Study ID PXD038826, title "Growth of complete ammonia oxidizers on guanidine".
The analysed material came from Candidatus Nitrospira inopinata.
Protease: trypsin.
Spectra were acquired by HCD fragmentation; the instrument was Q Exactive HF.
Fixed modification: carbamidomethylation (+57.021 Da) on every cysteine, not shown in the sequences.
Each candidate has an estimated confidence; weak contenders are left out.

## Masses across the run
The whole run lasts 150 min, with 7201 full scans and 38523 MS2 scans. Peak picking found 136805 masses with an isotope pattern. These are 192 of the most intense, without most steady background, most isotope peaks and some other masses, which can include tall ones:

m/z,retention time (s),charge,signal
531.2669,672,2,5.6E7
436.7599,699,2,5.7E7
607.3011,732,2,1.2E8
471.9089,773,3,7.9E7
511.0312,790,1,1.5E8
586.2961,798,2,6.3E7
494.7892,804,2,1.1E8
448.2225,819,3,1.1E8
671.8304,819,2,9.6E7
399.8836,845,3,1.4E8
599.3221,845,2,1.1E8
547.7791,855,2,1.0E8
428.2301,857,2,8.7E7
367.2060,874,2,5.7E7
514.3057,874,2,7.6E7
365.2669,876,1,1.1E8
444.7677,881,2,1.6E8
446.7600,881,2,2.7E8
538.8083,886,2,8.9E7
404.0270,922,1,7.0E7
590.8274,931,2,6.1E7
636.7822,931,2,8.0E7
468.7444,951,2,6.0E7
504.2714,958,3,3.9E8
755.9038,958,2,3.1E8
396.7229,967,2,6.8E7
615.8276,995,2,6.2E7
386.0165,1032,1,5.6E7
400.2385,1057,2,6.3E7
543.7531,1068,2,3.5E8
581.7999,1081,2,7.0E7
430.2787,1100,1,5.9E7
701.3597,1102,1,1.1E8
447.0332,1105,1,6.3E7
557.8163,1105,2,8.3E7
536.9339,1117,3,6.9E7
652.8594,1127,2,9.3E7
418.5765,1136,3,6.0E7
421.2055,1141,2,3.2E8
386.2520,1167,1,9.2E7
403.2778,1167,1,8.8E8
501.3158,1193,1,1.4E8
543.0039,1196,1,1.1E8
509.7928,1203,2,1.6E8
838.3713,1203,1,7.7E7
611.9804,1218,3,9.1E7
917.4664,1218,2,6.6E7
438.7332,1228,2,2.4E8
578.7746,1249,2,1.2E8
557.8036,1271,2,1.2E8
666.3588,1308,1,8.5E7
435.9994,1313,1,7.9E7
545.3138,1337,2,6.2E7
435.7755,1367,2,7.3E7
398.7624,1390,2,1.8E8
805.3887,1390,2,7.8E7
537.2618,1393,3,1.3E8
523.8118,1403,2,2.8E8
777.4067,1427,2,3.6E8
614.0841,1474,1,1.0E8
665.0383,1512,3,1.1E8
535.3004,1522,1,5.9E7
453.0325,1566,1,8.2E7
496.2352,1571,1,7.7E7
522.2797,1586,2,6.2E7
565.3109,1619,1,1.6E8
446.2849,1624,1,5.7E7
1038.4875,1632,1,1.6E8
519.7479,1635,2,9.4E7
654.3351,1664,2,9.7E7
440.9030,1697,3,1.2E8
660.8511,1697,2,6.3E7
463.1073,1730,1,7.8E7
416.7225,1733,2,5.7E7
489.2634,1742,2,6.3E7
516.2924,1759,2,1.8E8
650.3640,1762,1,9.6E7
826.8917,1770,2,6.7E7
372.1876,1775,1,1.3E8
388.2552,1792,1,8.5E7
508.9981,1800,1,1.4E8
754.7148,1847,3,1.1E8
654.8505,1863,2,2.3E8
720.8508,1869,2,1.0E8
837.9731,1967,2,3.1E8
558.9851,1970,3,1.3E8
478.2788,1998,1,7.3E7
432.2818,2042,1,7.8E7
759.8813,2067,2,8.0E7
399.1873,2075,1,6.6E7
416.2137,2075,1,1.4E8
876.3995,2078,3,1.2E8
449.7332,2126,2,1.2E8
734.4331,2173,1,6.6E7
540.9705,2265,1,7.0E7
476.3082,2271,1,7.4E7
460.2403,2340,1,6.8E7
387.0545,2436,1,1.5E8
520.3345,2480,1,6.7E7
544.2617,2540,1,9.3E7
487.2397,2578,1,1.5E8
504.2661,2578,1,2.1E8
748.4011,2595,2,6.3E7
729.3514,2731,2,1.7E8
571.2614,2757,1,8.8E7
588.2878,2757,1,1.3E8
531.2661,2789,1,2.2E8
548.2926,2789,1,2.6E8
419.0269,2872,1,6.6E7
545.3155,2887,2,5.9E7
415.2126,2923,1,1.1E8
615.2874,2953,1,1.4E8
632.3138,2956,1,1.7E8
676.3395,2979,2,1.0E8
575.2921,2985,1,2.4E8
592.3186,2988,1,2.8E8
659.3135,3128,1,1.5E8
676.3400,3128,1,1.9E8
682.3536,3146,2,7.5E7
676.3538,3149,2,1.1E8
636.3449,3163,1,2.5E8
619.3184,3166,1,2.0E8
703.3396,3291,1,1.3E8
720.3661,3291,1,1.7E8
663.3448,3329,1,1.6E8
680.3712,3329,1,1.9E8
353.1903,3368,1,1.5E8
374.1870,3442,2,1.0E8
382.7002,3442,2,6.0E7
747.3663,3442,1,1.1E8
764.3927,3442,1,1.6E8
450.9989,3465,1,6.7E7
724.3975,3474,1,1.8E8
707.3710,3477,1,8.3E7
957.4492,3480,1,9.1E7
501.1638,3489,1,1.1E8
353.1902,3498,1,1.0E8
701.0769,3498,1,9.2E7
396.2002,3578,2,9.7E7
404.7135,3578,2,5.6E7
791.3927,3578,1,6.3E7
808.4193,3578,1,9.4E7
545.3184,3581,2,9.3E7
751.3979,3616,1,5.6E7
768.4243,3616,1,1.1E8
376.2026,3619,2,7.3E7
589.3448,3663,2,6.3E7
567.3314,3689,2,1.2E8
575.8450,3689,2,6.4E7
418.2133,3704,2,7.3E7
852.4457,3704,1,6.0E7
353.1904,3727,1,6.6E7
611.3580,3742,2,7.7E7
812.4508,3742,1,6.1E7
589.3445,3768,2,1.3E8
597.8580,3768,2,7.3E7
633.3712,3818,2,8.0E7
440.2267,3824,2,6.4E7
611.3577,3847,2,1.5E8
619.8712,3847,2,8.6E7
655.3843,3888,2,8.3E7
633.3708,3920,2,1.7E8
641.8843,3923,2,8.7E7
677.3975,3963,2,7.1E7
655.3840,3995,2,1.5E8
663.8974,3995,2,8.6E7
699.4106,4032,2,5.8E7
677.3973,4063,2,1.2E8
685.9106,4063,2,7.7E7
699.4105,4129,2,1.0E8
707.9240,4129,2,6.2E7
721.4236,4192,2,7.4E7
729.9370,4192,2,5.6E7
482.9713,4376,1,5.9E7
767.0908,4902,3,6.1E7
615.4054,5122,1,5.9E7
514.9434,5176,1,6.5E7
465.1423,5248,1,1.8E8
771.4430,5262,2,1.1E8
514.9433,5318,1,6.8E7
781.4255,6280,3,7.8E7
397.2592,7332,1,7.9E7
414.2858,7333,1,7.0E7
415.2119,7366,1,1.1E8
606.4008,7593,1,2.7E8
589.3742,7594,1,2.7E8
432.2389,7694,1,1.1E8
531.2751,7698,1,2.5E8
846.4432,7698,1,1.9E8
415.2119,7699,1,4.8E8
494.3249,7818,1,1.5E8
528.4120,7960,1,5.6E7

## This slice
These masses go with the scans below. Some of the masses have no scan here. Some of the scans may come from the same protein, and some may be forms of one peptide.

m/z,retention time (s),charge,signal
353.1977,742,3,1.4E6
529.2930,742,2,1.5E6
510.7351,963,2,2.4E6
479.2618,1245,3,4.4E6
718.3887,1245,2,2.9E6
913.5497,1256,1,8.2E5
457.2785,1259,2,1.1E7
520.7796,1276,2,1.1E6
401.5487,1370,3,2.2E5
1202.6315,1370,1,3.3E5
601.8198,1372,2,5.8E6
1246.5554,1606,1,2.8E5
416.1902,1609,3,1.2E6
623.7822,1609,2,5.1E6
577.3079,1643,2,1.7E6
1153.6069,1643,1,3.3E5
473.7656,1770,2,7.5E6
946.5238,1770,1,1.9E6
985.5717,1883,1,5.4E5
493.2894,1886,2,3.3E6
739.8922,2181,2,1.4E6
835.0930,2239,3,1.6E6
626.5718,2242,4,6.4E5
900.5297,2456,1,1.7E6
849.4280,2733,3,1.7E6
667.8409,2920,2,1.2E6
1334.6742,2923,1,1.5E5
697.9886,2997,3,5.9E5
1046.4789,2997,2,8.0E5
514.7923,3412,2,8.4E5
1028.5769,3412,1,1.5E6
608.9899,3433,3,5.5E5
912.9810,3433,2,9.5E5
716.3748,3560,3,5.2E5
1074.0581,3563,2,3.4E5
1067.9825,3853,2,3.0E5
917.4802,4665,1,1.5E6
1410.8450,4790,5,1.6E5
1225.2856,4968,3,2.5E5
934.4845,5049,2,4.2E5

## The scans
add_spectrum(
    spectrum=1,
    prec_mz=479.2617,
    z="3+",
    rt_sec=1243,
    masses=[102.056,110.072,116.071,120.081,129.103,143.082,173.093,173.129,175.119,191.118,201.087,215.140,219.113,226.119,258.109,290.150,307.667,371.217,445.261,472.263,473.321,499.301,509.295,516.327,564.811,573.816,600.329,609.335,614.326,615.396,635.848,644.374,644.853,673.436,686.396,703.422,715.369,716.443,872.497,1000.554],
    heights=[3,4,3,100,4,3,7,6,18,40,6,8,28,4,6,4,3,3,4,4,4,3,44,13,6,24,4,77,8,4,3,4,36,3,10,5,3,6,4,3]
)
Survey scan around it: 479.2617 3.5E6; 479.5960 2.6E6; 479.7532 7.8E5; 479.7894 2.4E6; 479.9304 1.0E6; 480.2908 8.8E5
Fragment assignments: y1 at 175.119; y6 at 703.422; y8++ at 445.261; y10++ at 509.295; y11++ at 573.816; y12++ at 609.335; y13++ at 644.853; b2 at 219.113; b3 at 290.150; y3-NH3 at 371.217; y4-NH3 at 472.263; y6-NH3 at 686.396; y8-NH3 at 872.497; y10-NH3 at 1000.554; y11-H2O++ at 564.811; y12-H2O++ at 600.329; y13-H2O++ at 635.848; a2 at 191.118; int(AA) at 143.082; int(AE-CO) at 173.093; int(AE) at 201.087; int(TI) at 215.140; int(AEG) at 258.109; imm. E at 102.056; imm. F at 120.081
Sequence: FAAEGASVTITGRR - almost certain
Source protein: 2-(R)-hydroxypropyl-CoM dehydrogenase (xecD, A0A0S4KPC8, Candidatus Nitrospira)

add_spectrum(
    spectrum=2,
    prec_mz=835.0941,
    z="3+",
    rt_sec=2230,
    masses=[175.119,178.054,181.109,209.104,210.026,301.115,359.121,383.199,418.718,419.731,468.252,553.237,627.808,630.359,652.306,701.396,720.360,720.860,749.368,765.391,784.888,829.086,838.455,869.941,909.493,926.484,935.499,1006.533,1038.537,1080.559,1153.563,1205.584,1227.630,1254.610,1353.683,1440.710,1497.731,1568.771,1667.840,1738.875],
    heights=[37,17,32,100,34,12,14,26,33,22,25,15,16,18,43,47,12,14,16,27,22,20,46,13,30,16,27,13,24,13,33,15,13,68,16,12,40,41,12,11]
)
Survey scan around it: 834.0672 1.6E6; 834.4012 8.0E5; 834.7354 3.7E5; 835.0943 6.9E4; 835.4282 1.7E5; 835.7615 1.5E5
Fragment assignments: y1 at 175.119; y5 at 630.359; y6 at 701.396; y7 at 838.455; y7++ at 419.731; y8 at 909.493; y9 at 1038.537; y10 at 1153.563; y11 at 1254.610; y11++ at 627.808; y12 at 1353.683; y13 at 1440.710; y13++ at 720.860; y14 at 1497.731; y14++ at 749.368; y15 at 1568.771; y15++ at 784.888; y16 at 1667.840; y17 at 1738.875; y17++ at 869.941; y18++ at 926.484; b2 at 209.104; b5 at 553.237; b6 at 652.306; b7 at 765.391; b7++ at 383.199; b8++ at 418.718; b9 at 935.499; b9++ at 468.252; b10 at 1006.533; a2 at 181.109; precursor-H2O+++ at 829.086
Sequence: HATENVLAVAGSVTDEAHAQEVVR - almost certain
Source protein: 2-(R)-hydroxypropyl-CoM dehydrogenase (xecD, A0A0S4KPC8, Candidatus Nitrospira)

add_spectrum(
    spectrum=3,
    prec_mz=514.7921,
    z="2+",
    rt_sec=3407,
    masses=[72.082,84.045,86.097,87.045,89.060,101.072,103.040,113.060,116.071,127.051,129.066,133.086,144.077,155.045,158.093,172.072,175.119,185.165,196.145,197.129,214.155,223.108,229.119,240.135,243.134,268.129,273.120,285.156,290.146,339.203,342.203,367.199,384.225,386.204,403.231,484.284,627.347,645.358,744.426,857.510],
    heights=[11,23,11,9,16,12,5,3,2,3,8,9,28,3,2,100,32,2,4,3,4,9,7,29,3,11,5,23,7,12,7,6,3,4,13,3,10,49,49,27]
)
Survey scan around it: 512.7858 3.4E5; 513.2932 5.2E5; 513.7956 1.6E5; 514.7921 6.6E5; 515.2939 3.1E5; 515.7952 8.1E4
Fragment assignments: y1 at 175.119; y2 at 290.146; y3 at 403.231; y5 at 645.358; y6 at 744.426; y7 at 857.510; b1 at 172.072; b2 at 285.156; b3 at 384.225; y1-NH3 at 158.093; y2-NH3 at 273.120; y3-NH3 at 386.204; y5-H2O at 627.347; b2-NH3 at 268.129; b3-NH3 at 367.199; a1 at 144.077; int(VE) at 229.119; int(EL) at 243.134; int(IVE) at 342.203; imm. V at 72.082; imm. E-H2O at 84.045; imm. L/I at 86.097; imm. Q at 101.072
Sequence: [Carbamyl]-QIVELIDR - highly likely
Source protein: Serine hydroxymethyltransferase (glyA, A0A0S4KQC5, Candidatus Nitrospira)

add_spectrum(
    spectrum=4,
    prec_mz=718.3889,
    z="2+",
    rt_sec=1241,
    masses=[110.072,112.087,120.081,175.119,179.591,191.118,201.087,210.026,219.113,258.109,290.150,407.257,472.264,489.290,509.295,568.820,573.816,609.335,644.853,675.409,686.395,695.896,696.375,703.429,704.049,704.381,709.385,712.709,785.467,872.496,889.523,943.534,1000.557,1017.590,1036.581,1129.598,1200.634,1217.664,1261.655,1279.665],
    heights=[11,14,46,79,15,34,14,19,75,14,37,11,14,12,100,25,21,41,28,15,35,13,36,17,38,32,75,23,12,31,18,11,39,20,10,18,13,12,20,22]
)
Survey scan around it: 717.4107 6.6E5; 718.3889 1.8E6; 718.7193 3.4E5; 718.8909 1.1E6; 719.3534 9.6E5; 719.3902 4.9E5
The same neutral mass as scan 1, at another charge and at about the same time. Recurring here: scan 1's b2, b3, y1, y6, y10++, y11++, y12++ and y13++.
Fragment assignments: y1 at 175.119; y4 at 489.290; y6 at 703.429; y8 at 889.523; y10 at 1017.590; y10++ at 509.295; y11++ at 573.816; y12 at 1217.664; y12++ at 609.335; y13++ at 644.853; b2 at 219.113; b3 at 290.150; b13 at 1261.655; y4-NH3 at 472.264; y6-NH3 at 686.395; y7-NH3 at 785.467; y8-NH3 at 872.496; y9-NH3 at 943.534; y10-NH3 at 1000.557; y11-NH3 at 1129.598; y12-NH3 at 1200.634; a2 at 191.118; precursor-H2O++ at 709.385; int(AE) at 201.087; int(AEG) at 258.109; imm. R-NH3 at 112.087; imm. F at 120.081
Sequence: FAAEGASVTITGRR - almost certain
Source protein: 2-(R)-hydroxypropyl-CoM dehydrogenase (xecD, A0A0S4KPC8, Candidatus Nitrospira)

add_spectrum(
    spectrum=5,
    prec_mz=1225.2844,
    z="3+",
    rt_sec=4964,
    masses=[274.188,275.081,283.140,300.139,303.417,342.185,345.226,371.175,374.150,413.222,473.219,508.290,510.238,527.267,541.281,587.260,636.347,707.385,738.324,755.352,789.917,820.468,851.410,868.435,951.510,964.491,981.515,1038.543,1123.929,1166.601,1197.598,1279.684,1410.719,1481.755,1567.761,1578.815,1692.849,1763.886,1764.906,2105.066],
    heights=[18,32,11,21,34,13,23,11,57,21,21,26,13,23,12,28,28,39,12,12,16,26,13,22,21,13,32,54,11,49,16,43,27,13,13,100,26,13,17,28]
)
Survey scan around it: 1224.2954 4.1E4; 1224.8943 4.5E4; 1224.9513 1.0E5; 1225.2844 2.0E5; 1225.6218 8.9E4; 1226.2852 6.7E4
Fragment assignments: y2 at 274.188; y3 at 345.226; y4 at 508.290; y5 at 636.347; y6 at 707.385; y7 at 820.468; y8 at 951.510; y9 at 1038.543; y10 at 1166.601; y11 at 1279.684; y12 at 1410.719; y13 at 1481.755; y14 at 1578.815; y14++ at 789.917; y15 at 1692.849; y16 at 1763.886; y19 at 2105.066; b2 at 275.081; b3 at 374.150; b4 at 473.219; b5 at 587.260; b7 at 755.352; b8 at 868.435; b9 at 981.515; b11 at 1197.598; b15 at 1567.761; b7-NH3 at 738.324; b8-NH3 at 851.410; b9-NH3 at 964.491; int(NPA) at 283.140; int(PMA) at 300.139; int(PLM) at 342.185; int(PMAA) at 371.175; int(APLM) at 413.222; int(PLMAN) at 527.267; int(PAMLQ) at 541.281
Sequence: CNVVNPALIDTPMAAPLMANPAMLQSMLAQYAVR picked at isotope +2 - almost certain
Source protein: 2-(R)-hydroxypropyl-CoM dehydrogenase (xecD, A0A0S4KPC8, Candidatus Nitrospira)

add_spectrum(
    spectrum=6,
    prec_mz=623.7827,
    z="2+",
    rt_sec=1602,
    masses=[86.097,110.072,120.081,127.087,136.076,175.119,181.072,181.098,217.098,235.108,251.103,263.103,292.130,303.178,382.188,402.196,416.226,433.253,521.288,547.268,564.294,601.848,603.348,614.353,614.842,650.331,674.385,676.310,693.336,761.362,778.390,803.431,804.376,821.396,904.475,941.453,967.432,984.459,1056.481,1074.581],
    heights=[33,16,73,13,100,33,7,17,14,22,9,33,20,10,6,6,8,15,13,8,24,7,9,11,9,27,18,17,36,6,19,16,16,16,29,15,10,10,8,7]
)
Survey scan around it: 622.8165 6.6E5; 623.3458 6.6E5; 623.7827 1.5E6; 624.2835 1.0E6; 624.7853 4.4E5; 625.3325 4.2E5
Fragment assignments: y1 at 175.119; y3 at 433.253; y4 at 564.294; y5 at 693.336; y6 at 821.396; y7 at 984.459; b2 at 263.103; y3-NH3 at 416.226; y4-NH3 at 547.268; y5-NH3 at 676.310; y6-NH3 at 804.376; y6-H2O++ at 402.196; y7-NH3 at 967.432; a2 at 235.108; int(YQ) at 292.130; imm. F at 120.081; imm. Y at 136.076
Sequence: FDYQEMSK[Carbamyl]R - highly likely
Source protein: Putative ABC transporter, auxiliary component, ATP-dependent toluene efflux transporter (NITINOP_1574, A0A0S4KRA5, Candidatus Nitrospira)

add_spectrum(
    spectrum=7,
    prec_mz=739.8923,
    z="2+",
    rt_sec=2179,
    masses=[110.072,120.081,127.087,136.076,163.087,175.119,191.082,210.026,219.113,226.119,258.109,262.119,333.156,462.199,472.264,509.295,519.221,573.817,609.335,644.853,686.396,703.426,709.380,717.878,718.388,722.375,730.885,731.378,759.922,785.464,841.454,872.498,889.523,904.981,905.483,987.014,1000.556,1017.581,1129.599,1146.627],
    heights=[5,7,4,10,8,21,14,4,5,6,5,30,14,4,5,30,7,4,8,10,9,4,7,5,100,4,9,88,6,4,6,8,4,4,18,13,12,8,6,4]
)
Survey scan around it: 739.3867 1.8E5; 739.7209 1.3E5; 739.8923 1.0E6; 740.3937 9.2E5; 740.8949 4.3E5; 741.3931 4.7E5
Compared with scan 1, the neutral mass is about 43.01 Da heavier. The peaks in common include that scan's y1, y6, y10++, y11++, y12++ and y13++. Shifted by that mass: that scan's b2 to 262.119, b3 to 333.156.
Fragment assignments: y1 at 175.119; y6 at 703.426; y8 at 889.523; y10 at 1017.581; y10++ at 509.295; y11 at 1146.627; y11++ at 573.817; y12++ at 609.335; y13++ at 644.853; b1 at 191.082; b2 at 262.119; b3 at 333.156; b4 at 462.199; b5 at 519.221; y4-NH3 at 472.264; y6-NH3 at 686.396; y7-NH3 at 785.464; y8-NH3 at 872.498; y10-NH3 at 1000.556; y11-NH3 at 1129.599; a1 at 163.087; precursor-H2O++ at 730.885; precursor-NH3++ at 731.378; int(AEG) at 258.109; imm. F at 120.081
Sequence: [Carbamyl]-FAAEGASVTITGRR - highly likely
Source protein: 2-(R)-hydroxypropyl-CoM dehydrogenase (xecD, A0A0S4KPC8, Candidatus Nitrospira)

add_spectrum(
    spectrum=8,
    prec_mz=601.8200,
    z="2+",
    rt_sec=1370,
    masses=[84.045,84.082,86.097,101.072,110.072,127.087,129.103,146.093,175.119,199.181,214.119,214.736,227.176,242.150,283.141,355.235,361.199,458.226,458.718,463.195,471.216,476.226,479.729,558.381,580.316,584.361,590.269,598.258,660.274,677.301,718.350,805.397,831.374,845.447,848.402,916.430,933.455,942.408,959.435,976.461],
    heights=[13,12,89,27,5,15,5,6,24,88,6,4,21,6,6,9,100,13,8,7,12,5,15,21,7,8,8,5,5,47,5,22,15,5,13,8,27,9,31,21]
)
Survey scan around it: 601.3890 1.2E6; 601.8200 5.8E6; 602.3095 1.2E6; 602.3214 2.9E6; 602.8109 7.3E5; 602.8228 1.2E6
Fragment assignments: y1 at 175.119; y2 at 361.199; y3 at 476.226; y4 at 590.269; y5 at 677.301; y6 at 848.402; y7 at 976.461; b2 at 227.176; b3 at 355.235; y5-NH3 at 660.274; y6-NH3 at 831.374; y7-NH3 at 959.435; y7-H2O++ at 479.729; a2 at 199.181; int(IQ) at 242.150; imm. Q-NH3 at 84.045; imm. L/I at 86.097; imm. Q at 101.072
Sequence: LIQK[Carbamyl]SNDWR - highly likely
Source protein: Putative ABC transporter, auxiliary component, ATP-dependent toluene efflux transporter (NITINOP_1574, A0A0S4KRA5, Candidatus Nitrospira)

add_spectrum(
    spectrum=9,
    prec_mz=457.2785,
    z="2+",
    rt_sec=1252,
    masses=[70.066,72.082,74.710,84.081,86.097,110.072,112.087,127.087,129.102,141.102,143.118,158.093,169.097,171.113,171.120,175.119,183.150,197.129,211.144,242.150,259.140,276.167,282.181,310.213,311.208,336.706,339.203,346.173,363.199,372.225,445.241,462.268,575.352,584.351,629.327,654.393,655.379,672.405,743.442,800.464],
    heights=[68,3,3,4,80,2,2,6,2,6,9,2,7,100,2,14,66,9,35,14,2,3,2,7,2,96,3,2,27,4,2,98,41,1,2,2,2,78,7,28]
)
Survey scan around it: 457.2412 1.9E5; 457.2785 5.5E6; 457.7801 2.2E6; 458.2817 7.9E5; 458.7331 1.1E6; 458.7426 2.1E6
Fragment assignments: y1 at 175.119; y2 at 276.167; y3 at 363.199; y4 at 462.268; y5 at 575.352; y6 at 672.405; y6++ at 336.706; y7 at 743.442; y7++ at 372.225; y8 at 800.464; b2 at 171.113; b3 at 242.150; b4 at 339.203; y1-NH3 at 158.093; y2-NH3 at 259.140; y3-NH3 at 346.173; y4-NH3 at 445.241; y6-H2O at 654.393; y6-NH3 at 655.379; a2 at 143.118; a4 at 311.208; int(AP-CO) at 141.102; int(AP) at 169.097; int(PI-CO) at 183.150; int(PI) at 211.144; int(API) at 282.181; int(PIV) at 310.213; imm. P at 70.066; imm. V at 72.082; imm. L/I at 86.097; imm. R-NH3 at 112.087
Sequence: LGAPIVSTR - almost certain
Source protein: Serine hydroxymethyltransferase (glyA, A0A0S4KQC5, Candidatus Nitrospira)

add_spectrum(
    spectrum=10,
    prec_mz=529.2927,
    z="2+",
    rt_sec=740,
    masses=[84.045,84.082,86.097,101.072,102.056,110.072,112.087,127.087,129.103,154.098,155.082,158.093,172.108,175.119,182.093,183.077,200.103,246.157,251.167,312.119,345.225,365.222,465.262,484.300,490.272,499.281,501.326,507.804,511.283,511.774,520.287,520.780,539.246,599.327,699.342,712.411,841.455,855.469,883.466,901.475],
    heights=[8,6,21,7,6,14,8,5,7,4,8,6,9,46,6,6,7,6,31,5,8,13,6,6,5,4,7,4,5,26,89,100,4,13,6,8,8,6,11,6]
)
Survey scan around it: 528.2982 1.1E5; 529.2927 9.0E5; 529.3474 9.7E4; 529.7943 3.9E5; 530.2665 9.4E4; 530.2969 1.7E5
Fragment assignments: y1 at 175.119; y2 at 246.157; y3 at 345.225; y4 at 501.326; y4++ at 251.167; y6++ at 365.222; y8++ at 465.262; b2 at 200.103; b8 at 883.466; y1-NH3 at 158.093; y4-NH3 at 484.300; y5-NH3 at 599.327; y6-NH3 at 712.411; y7-NH3 at 841.455; b2-H2O at 182.093; b2-NH3 at 183.077; b3-NH3 at 312.119; b5-H2O at 539.246; a1 at 101.072; a2 at 172.108; a8 at 855.469; precursor-H2O++ at 520.287; precursor-NH3++ at 520.780; imm. E-H2O at 84.045; imm. L/I at 86.097; imm. E at 102.056; imm. R-NH3 at 112.087
Sequence: QAELDRVAR - almost certain
Source protein: 2-(R)-hydroxypropyl-CoM dehydrogenase (xecD, A0A0S4KPC8, Candidatus Nitrospira)

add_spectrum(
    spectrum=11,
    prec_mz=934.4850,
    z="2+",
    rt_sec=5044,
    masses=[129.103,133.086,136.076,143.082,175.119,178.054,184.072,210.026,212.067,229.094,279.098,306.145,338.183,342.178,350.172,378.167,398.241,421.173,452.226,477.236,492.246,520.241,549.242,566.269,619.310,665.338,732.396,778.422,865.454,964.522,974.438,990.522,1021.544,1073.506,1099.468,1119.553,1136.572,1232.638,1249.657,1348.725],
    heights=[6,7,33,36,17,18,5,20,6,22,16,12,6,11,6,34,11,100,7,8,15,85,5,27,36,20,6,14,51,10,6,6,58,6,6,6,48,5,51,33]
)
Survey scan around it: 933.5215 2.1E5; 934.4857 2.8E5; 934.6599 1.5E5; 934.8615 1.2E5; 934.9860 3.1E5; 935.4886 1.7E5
Fragment assignments: y1 at 175.119; y2 at 338.183; y3 at 452.226; y4 at 566.269; y5 at 665.338; y6 at 778.422; y7 at 865.454; y8 at 964.522; y9 at 1021.544; y10 at 1136.572; y11 at 1249.657; y12 at 1348.725; b1 at 143.082; b2 at 306.145; b3 at 421.173; b4 at 520.241; b5 at 619.310; b6 at 732.396; y4-NH3 at 549.242; y10-NH3 at 1119.553; y11-NH3 at 1232.638; a4 at 492.246; int(NN) at 229.094; int(YD) at 279.098; int(YDV) at 378.167; int(YDVV) at 477.236; imm. Y at 136.076
Sequence: [Carbamyl]-VYDVVIDGVSLVNNYR - highly likely
Source protein: Putative ABC transporter, auxiliary component, ATP-dependent toluene efflux transporter (NITINOP_1574, A0A0S4KRA5, Candidatus Nitrospira)

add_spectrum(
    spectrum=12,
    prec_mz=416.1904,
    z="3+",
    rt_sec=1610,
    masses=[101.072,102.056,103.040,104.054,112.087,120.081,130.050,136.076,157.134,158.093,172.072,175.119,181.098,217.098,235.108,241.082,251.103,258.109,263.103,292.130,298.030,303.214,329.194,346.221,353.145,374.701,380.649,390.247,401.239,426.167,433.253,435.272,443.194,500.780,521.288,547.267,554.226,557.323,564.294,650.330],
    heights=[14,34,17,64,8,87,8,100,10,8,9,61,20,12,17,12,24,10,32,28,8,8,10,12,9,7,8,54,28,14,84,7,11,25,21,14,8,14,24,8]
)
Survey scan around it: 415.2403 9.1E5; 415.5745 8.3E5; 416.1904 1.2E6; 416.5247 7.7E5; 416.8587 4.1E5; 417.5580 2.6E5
Same neutral mass as scan 6, at another charge and at about the same time. The peaks in common include scan 6's b2, y1, y3 and y4.
Fragment assignments: y1 at 175.119; y2 at 346.221; y3 at 433.253; y4 at 564.294; b2 at 263.103; b3 at 426.167; b4 at 554.226; y1-NH3 at 158.093; y2-NH3 at 329.194; y4-NH3 at 547.267; a2 at 235.108; int(QE) at 258.109; int(YQ) at 292.130; imm. Q at 101.072; imm. E at 102.056; imm. M at 104.054; imm. R-NH3 at 112.087; imm. F at 120.081; imm. Y at 136.076
Sequence: FDYQEMSK[Carbamyl]R - highly likely
Source protein: Putative ABC transporter, auxiliary component, ATP-dependent toluene efflux transporter (NITINOP_1574, A0A0S4KRA5, Candidatus Nitrospira)

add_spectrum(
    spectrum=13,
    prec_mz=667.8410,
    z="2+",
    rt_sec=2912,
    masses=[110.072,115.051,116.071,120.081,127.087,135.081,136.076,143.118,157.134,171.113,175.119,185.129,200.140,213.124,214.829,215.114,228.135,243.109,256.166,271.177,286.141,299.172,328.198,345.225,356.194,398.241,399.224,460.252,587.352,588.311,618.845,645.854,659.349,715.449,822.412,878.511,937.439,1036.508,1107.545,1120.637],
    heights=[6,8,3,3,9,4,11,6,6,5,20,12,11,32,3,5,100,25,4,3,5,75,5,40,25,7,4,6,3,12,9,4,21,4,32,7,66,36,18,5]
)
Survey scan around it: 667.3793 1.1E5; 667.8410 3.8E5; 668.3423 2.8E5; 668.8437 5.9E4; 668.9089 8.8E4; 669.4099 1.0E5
Fragment assignments: y1 at 175.119; y3 at 345.225; y4 at 460.252; y5 at 588.311; y6 at 659.349; y7 at 822.412; y8 at 937.439; y9 at 1036.508; y10 at 1107.545; b1 at 115.051; b2 at 228.135; b3 at 299.172; b4 at 398.241; y3-NH3 at 328.198; a2 at 200.140; a3 at 271.177; int(AV-CO) at 143.118; int(LA-CO) at 157.134; int(AV) at 171.113; int(LA) at 185.129; int(AVD) at 286.141; int(LAVD) at 399.224; imm. Y at 136.076
Sequence: [Carbamyl]-ALAVDYAQDGIR - highly likely
Source protein: 2-(R)-hydroxypropyl-CoM dehydrogenase (xecD, A0A0S4KPC8, Candidatus Nitrospira)

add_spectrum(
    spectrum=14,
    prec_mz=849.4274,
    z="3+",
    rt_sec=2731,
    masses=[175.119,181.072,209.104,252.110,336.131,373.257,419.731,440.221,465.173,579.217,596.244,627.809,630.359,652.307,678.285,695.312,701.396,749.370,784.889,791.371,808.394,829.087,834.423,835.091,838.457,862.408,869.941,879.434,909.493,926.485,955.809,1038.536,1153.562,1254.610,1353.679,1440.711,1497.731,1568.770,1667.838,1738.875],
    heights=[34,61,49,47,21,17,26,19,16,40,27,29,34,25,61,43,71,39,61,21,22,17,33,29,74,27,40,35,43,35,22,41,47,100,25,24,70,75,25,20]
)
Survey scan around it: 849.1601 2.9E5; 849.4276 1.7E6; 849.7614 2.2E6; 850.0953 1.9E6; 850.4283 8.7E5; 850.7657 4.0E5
Compared with scan 2, the neutral mass is about 43.00 Da heavier. Recurring here: that scan's y14, y14++, y15, y15++, y16, y17, y17++ and y18++. Moved by the same mass, divided by the ion's charge: scan 2's b2 to 252.110, b5 to 596.244, b6 to 695.312, b7 to 808.394, b8++ to 440.221.
Fragment assignments: y1 at 175.119; y3 at 373.257; y5 at 630.359; y6 at 701.396; y7 at 838.457; y7++ at 419.731; y8 at 909.493; y9 at 1038.536; y10 at 1153.562; y11 at 1254.610; y11++ at 627.809; y12 at 1353.679; y13 at 1440.711; y14 at 1497.731; y14++ at 749.370; y15 at 1568.770; y15++ at 784.889; y16 at 1667.838; y16++ at 834.423; y17 at 1738.875; y17++ at 869.941; y18++ at 926.485; b1 at 181.072; b2 at 252.110; b5 at 596.244; b6 at 695.312; b7 at 808.394; b8 at 879.434; b8++ at 440.221; b5-NH3 at 579.217; b6-NH3 at 678.285; b7-NH3 at 791.371; b8-NH3 at 862.408; int(AH) at 209.104
Sequence: [Carbamyl]-HATENVLAVAGSVTDEAHAQEVVR - highly likely
Source protein: 2-(R)-hydroxypropyl-CoM dehydrogenase (xecD, A0A0S4KPC8, Candidatus Nitrospira)

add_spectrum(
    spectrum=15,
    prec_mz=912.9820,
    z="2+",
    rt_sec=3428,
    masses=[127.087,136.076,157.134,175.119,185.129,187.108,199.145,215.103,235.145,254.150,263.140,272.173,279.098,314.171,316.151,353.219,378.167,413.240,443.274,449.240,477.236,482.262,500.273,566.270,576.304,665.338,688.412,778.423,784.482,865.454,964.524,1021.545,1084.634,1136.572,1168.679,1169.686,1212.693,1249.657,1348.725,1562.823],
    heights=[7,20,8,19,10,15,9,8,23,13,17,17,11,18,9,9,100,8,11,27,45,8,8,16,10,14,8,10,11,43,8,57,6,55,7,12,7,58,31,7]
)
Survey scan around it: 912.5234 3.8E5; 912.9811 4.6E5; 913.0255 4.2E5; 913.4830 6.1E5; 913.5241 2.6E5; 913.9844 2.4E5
Compared with scan 11, the neutral mass is about 43.01 Da lighter. The peaks in common include that scan's y5, y6, y7, y8, y9, y10, y11 and y12. Moved by the same mass: that scan's b2 to 263.140, b3 to 378.167, b4 to 477.236, b5 to 576.304.
Fragment assignments: y1 at 175.119; y4 at 566.270; y5 at 665.338; y6 at 778.423; y7 at 865.454; y8 at 964.524; y9 at 1021.545; y10 at 1136.572; y11 at 1249.657; y12 at 1348.725; y14 at 1562.823; b2 at 263.140; b3 at 378.167; b4 at 477.236; b5 at 576.304; a2 at 235.145; a4 at 449.240; int(VS) at 187.108; int(VV) at 199.145; int(DV) at 215.103; int(YD) at 279.098; int(DVV) at 314.171; imm. Y at 136.076
Sequence: VYDVVIDGVSLVNNYR - almost certain
Source protein: Putative ABC transporter, auxiliary component, ATP-dependent toluene efflux transporter (NITINOP_1574, A0A0S4KRA5, Candidatus Nitrospira)

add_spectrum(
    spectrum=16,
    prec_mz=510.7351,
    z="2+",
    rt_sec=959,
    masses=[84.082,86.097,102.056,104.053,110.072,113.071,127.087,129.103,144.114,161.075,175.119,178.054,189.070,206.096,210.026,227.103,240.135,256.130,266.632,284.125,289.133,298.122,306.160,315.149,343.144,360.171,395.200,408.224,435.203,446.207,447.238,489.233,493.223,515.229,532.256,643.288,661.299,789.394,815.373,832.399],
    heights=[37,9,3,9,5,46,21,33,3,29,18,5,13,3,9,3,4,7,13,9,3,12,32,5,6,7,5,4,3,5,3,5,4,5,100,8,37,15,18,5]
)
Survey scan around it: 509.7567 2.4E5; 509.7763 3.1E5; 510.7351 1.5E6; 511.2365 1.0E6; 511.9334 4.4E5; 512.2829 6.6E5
Fragment assignments: y1 at 175.119; y2 at 306.160; y3 at 435.203; y4 at 532.256; y4++ at 266.632; y5 at 661.299; y6 at 832.399; b2 at 189.070; b3 at 360.171; y2-NH3 at 289.133; y4-NH3 at 515.229; y5-H2O at 643.288; y6-NH3 at 815.373; b3-NH3 at 343.144; a2 at 161.075; int(EP) at 227.103; imm. E at 102.056; imm. M at 104.053
Sequence: GMK[Carbamyl]EPEMR - more likely than not; else [Carbamyl]-GMKEPEMR - less likely
The doubt is over which residue is modified.
Source protein: Serine hydroxymethyltransferase (glyA, A0A0S4KQC5, Candidatus Nitrospira)

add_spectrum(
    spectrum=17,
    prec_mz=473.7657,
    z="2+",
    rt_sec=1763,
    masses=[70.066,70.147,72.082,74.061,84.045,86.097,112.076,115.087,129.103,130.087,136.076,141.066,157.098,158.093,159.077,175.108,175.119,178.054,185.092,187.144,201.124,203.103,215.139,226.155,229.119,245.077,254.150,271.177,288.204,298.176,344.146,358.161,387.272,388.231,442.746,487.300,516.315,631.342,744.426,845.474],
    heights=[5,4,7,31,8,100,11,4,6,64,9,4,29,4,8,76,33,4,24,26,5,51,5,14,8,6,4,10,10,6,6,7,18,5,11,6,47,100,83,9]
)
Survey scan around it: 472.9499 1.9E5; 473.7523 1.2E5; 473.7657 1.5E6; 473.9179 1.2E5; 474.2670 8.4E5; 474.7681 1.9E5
Fragment assignments: y1 at 175.119; y2 at 288.204; y3 at 387.272; y4 at 516.315; y5 at 631.342; y6 at 744.426; y7 at 845.474; b2 at 203.103; y1-NH3 at 158.093; y2-NH3 at 271.177; b2-H2O at 185.092; b3-H2O at 298.176; a1 at 74.061; a2 at 175.108; int(TI-CO) at 187.144; int(ID-CO) at 201.124; int(TI) at 215.139; int(ID) at 229.119; int(DE) at 245.077; int(DEV) at 344.146; int(IDE) at 358.161; imm. V at 72.082; imm. E-H2O at 84.045; imm. L/I at 86.097
Sequence: TTIDEVLR - almost certain
Source protein: Putative ABC transporter, auxiliary component, ATP-dependent toluene efflux transporter (NITINOP_1574, A0A0S4KRA5, Candidatus Nitrospira)

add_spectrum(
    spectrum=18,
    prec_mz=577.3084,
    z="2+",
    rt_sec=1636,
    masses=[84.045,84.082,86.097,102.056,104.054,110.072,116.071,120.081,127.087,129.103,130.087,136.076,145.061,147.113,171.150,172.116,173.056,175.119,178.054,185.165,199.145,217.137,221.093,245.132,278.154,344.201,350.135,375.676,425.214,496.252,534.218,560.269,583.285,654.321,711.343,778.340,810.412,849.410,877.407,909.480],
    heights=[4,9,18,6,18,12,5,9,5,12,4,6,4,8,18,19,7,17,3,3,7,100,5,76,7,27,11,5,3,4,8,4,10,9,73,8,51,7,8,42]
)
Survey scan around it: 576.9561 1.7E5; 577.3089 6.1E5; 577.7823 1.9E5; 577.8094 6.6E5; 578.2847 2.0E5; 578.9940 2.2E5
Fragment assignments: y1 at 175.119; y3 at 425.214; y4 at 496.252; y5 at 583.285; y6 at 654.321; y7 at 711.343; y8 at 810.412; y9 at 909.480; b2 at 245.132; b3 at 344.201; a2 at 217.137; int(VV-CO) at 171.150; int(VV) at 199.145; imm. L/I at 86.097; imm. M at 104.054; imm. Y at 136.076
Sequence: MIVVGASAYSR - almost certain
Source protein: Serine hydroxymethyltransferase (glyA, A0A0S4KQC5, Candidatus Nitrospira)

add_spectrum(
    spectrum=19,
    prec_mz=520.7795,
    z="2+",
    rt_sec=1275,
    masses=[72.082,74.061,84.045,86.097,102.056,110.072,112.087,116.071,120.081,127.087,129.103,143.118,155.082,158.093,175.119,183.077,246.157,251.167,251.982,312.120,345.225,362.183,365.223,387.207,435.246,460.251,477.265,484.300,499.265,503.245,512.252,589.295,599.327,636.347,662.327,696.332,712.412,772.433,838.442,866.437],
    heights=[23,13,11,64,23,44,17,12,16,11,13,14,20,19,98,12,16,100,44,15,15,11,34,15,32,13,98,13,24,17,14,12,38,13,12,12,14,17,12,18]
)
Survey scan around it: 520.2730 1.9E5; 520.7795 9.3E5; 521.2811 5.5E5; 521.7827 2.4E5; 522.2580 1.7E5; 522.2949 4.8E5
Against scan 10, this peptide measures about 17.03 Da lighter. Recurring here: that scan's y1, y2, y3, y4++ and y6++. Shifted by that mass: that scan's b2 to 183.077, b8 to 866.437.
Fragment assignments: y1 at 175.119; y2 at 246.157; y3 at 345.225; y4++ at 251.167; y6++ at 365.223; b2 at 183.077; b3 at 312.120; b6 at 696.332; b8 at 866.437; y1-NH3 at 158.093; y4-NH3 at 484.300; y5-NH3 at 599.327; y6-NH3 at 712.412; a1 at 84.045; a2 at 155.082; a8 at 838.442; imm. V at 72.082; imm. L/I at 86.097; imm. E at 102.056; imm. R-NH3 at 112.087
Sequence: [Gln->pyro-Glu]-QAELDRVAR - almost certain
Source protein: 2-(R)-hydroxypropyl-CoM dehydrogenase (xecD, A0A0S4KPC8, Candidatus Nitrospira)

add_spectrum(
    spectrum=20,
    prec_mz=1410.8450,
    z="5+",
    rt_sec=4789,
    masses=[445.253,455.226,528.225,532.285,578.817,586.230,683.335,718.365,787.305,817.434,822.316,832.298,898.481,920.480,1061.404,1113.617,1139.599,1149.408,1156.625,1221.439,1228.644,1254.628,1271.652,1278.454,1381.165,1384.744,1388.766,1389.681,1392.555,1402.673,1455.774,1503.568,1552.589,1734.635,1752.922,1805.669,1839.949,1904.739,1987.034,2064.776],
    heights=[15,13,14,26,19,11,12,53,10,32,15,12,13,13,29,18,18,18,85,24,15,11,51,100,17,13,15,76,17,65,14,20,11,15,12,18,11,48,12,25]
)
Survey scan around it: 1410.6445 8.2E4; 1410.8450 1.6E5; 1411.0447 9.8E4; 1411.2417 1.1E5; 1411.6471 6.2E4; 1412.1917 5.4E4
Fragment assignments: none made
Sequence: not identified

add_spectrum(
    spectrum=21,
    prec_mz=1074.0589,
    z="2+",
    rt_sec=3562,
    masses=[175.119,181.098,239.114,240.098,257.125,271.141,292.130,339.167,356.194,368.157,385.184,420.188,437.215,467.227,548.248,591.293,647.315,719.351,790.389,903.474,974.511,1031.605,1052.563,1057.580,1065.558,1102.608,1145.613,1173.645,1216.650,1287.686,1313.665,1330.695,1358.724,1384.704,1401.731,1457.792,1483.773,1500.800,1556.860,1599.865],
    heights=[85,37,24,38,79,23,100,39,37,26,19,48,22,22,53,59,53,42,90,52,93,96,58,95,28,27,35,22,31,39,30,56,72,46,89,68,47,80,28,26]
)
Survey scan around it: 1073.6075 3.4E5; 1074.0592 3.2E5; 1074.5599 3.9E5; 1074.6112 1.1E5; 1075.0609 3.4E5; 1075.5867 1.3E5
Fragment assignments: y1 at 175.119; y5 at 591.293; y6 at 719.351; y7 at 790.389; y8 at 903.474; y9 at 974.511; y10 at 1145.613; y11 at 1216.650; y12 at 1330.695; y13 at 1401.731; y14 at 1500.800; y15 at 1599.865; b2 at 292.130; b3 at 420.188; b4 at 548.248; b5 at 647.315; y12-NH3 at 1313.665; y13-NH3 at 1384.704; y14-NH3 at 1483.773; int(QQ) at 257.125; int(QQV) at 356.194; int(QQQ) at 385.184
Sequence: YQQQVVANAK[Carbamyl]ALAQGLMDR - highly likely
Source protein: Serine hydroxymethyltransferase (glyA, A0A0S4KQC5, Candidatus Nitrospira)

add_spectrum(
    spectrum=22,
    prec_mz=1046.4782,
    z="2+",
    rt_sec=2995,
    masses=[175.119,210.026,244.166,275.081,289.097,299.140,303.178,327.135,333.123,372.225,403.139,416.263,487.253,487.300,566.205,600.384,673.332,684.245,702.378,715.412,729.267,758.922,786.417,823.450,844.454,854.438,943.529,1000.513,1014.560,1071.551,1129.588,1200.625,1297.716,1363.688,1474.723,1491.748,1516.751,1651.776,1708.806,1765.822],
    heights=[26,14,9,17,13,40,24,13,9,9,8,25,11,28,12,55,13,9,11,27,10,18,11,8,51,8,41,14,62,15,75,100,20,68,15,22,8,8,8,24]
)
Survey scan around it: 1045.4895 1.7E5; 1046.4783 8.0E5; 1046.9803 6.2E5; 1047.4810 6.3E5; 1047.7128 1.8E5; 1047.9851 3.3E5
Fragment assignments: y1 at 175.119; y2 at 303.178; y3 at 416.263; y4 at 487.300; y5 at 600.384; y6 at 715.412; y7 at 844.454; y8 at 943.529; y9 at 1014.560; y10 at 1129.588; y11 at 1200.625; y12 at 1363.688; y13 at 1491.748; y14 at 1651.776; y15 at 1708.806; y16 at 1765.822; b2 at 327.135; b6 at 729.267; y13-NH3 at 1474.723; a2 at 299.140; int(GGC) at 275.081; int(CQ) at 289.097; int(GGCQ) at 403.139
Sequence: YYGGCQYADAVEDLAIQR - almost certain
Source protein: Serine hydroxymethyltransferase (glyA, A0A0S4KQC5, Candidatus Nitrospira)

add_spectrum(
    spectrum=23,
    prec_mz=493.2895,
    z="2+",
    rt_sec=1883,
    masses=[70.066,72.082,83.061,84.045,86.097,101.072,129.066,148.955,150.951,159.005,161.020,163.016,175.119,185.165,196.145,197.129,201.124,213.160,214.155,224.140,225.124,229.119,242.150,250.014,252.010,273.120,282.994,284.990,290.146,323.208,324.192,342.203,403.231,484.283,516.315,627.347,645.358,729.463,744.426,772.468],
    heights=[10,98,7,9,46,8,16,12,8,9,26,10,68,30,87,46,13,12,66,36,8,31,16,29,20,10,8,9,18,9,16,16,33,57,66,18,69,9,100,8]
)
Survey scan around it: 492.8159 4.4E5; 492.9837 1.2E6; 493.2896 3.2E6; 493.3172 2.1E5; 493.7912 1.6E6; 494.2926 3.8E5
Against scan 3, the neutral mass is about 43.01 Da lighter. Recurring here: scan 3's y1, y2, y3, y5 and y6. Moved by the same mass: that scan's b2 to 242.150.
Fragment assignments: y1 at 175.119; y2 at 290.146; y3 at 403.231; y4 at 516.315; y5 at 645.358; y6 at 744.426; b2 at 242.150; y2-NH3 at 273.120; y5-H2O at 627.347; b2-H2O at 224.140; b2-NH3 at 225.124; b3-H2O at 323.208; b3-NH3 at 324.192; a1 at 101.072; a2 at 214.155; precursor-H2O++ at 484.283; int(IV-CO) at 185.165; int(VE-CO) at 201.124; int(IV) at 213.160; int(VE) at 229.119; int(IVE) at 342.203; imm. V at 72.082; imm. E-H2O at 84.045; imm. L/I at 86.097
Sequence: QIVELIDR - almost certain
Source protein: Serine hydroxymethyltransferase (glyA, A0A0S4KQC5, Candidatus Nitrospira)

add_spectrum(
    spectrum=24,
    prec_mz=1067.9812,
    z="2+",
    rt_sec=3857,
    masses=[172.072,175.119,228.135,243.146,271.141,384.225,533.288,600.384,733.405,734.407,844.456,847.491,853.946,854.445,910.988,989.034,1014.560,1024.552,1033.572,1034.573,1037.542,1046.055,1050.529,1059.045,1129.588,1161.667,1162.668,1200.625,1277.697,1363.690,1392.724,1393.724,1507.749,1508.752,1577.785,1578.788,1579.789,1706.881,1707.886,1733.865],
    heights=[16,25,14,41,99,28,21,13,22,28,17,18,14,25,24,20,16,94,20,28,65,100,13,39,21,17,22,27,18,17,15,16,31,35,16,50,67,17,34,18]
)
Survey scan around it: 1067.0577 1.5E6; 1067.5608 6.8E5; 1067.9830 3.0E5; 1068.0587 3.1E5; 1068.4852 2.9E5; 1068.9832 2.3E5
Fragment assignments: y1 at 175.119; y5 at 600.384; y7 at 844.456; y9 at 1014.560; y10 at 1129.588; y11 at 1200.625; y12 at 1363.690
Sequence: [Carbamyl]-YYGGCQYADAVEDLAIQR - less likely
Source protein: Serine hydroxymethyltransferase (glyA, A0A0S4KQC5, Candidatus Nitrospira), if the peptide is right

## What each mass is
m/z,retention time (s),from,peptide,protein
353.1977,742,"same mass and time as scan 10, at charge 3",QAELDRVAR,xecD
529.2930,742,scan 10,QAELDRVAR,xecD
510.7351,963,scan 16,GMK[Carbamyl]EPEMR (site uncertain),glyA
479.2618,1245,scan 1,FAAEGASVTITGRR,xecD
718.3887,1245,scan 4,FAAEGASVTITGRR,xecD
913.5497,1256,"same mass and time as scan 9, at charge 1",LGAPIVSTR,glyA
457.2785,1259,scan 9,LGAPIVSTR,glyA
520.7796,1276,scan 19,[Gln->pyro-Glu]-QAELDRVAR,xecD
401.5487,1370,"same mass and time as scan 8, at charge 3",LIQK[Carbamyl]SNDWR,"Putative ABC transporter, auxiliary component, ATP-dependent toluene efflux transporter (A0A0S4KRA5)"
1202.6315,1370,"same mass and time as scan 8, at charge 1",LIQK[Carbamyl]SNDWR,"Putative ABC transporter, auxiliary component, ATP-dependent toluene efflux transporter (A0A0S4KRA5)"
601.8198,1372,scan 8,LIQK[Carbamyl]SNDWR,"Putative ABC transporter, auxiliary component, ATP-dependent toluene efflux transporter (A0A0S4KRA5)"
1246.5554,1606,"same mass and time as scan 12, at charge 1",FDYQEMSK[Carbamyl]R,"Putative ABC transporter, auxiliary component, ATP-dependent toluene efflux transporter (A0A0S4KRA5)"
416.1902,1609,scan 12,FDYQEMSK[Carbamyl]R,"Putative ABC transporter, auxiliary component, ATP-dependent toluene efflux transporter (A0A0S4KRA5)"
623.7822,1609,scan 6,FDYQEMSK[Carbamyl]R,"Putative ABC transporter, auxiliary component, ATP-dependent toluene efflux transporter (A0A0S4KRA5)"
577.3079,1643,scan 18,MIVVGASAYSR,glyA
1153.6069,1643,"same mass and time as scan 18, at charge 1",MIVVGASAYSR,glyA
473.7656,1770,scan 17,TTIDEVLR,"Putative ABC transporter, auxiliary component, ATP-dependent toluene efflux transporter (A0A0S4KRA5)"
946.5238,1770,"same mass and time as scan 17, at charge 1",TTIDEVLR,"Putative ABC transporter, auxiliary component, ATP-dependent toluene efflux transporter (A0A0S4KRA5)"
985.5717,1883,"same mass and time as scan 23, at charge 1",QIVELIDR,glyA
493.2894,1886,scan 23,QIVELIDR,glyA
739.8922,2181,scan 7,[Carbamyl]-FAAEGASVTITGRR,xecD
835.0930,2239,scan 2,HATENVLAVAGSVTDEAHAQEVVR,xecD
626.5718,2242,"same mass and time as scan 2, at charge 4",HATENVLAVAGSVTDEAHAQEVVR,xecD
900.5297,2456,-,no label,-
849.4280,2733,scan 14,[Carbamyl]-HATENVLAVAGSVTDEAHAQEVVR,xecD
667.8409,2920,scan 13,[Carbamyl]-ALAVDYAQDGIR,xecD
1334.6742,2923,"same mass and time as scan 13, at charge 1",[Carbamyl]-ALAVDYAQDGIR,xecD
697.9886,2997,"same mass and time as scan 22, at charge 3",YYGGCQYADAVEDLAIQR,glyA
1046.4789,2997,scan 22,YYGGCQYADAVEDLAIQR,glyA
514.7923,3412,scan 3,[Carbamyl]-QIVELIDR,glyA
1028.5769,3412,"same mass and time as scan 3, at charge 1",[Carbamyl]-QIVELIDR,glyA
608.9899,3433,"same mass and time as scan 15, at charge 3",VYDVVIDGVSLVNNYR,"Putative ABC transporter, auxiliary component, ATP-dependent toluene efflux transporter (A0A0S4KRA5)"
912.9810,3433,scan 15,VYDVVIDGVSLVNNYR,"Putative ABC transporter, auxiliary component, ATP-dependent toluene efflux transporter (A0A0S4KRA5)"
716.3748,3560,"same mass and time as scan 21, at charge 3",YQQQVVANAK[Carbamyl]ALAQGLMDR,glyA
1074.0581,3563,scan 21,YQQQVVANAK[Carbamyl]ALAQGLMDR,glyA
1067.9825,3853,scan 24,[Carbamyl]-YYGGCQYADAVEDLAIQR (only a guess),"glyA, if the peptide is right"
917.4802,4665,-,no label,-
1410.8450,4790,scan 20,no label,-
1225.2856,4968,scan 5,CNVVNPALIDTPMAAPLMANPAMLQSMLAQYAVR picked at isotope +2,xecD
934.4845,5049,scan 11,[Carbamyl]-VYDVVIDGVSLVNNYR,"Putative ABC transporter, auxiliary component, ATP-dependent toluene efflux transporter (A0A0S4KRA5)"

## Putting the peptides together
- Scans 1, 2, 4, 5, 7, 10, 13, 14 and 19: 5 peptides of 2-(R)-hydroxypropyl-CoM dehydrogenase (xecD, A0A0S4KPC8, Candidatus Nitrospira). These scans cover residues 26-48, 52-75 and 169-214 of its 253 residues.
- Scans 3, 9, 16, 18, 21, 22 and 23: 6 peptides of Serine hydroxymethyltransferase (glyA, A0A0S4KQC5, Candidatus Nitrospira). These scans cover residues 67-84, 173-183, 288-306 and 365-389 of its 420 residues. Scan 24 may belong here too.
- Scans 6, 8, 11, 12, 15 and 17: 4 peptides of Putative ABC transporter, auxiliary component, ATP-dependent toluene efflux transporter (NITINOP_1574, A0A0S4KRA5, Candidatus Nitrospira). These scans cover residues 51-58, 86-94 and 166-190 of its 219 residues.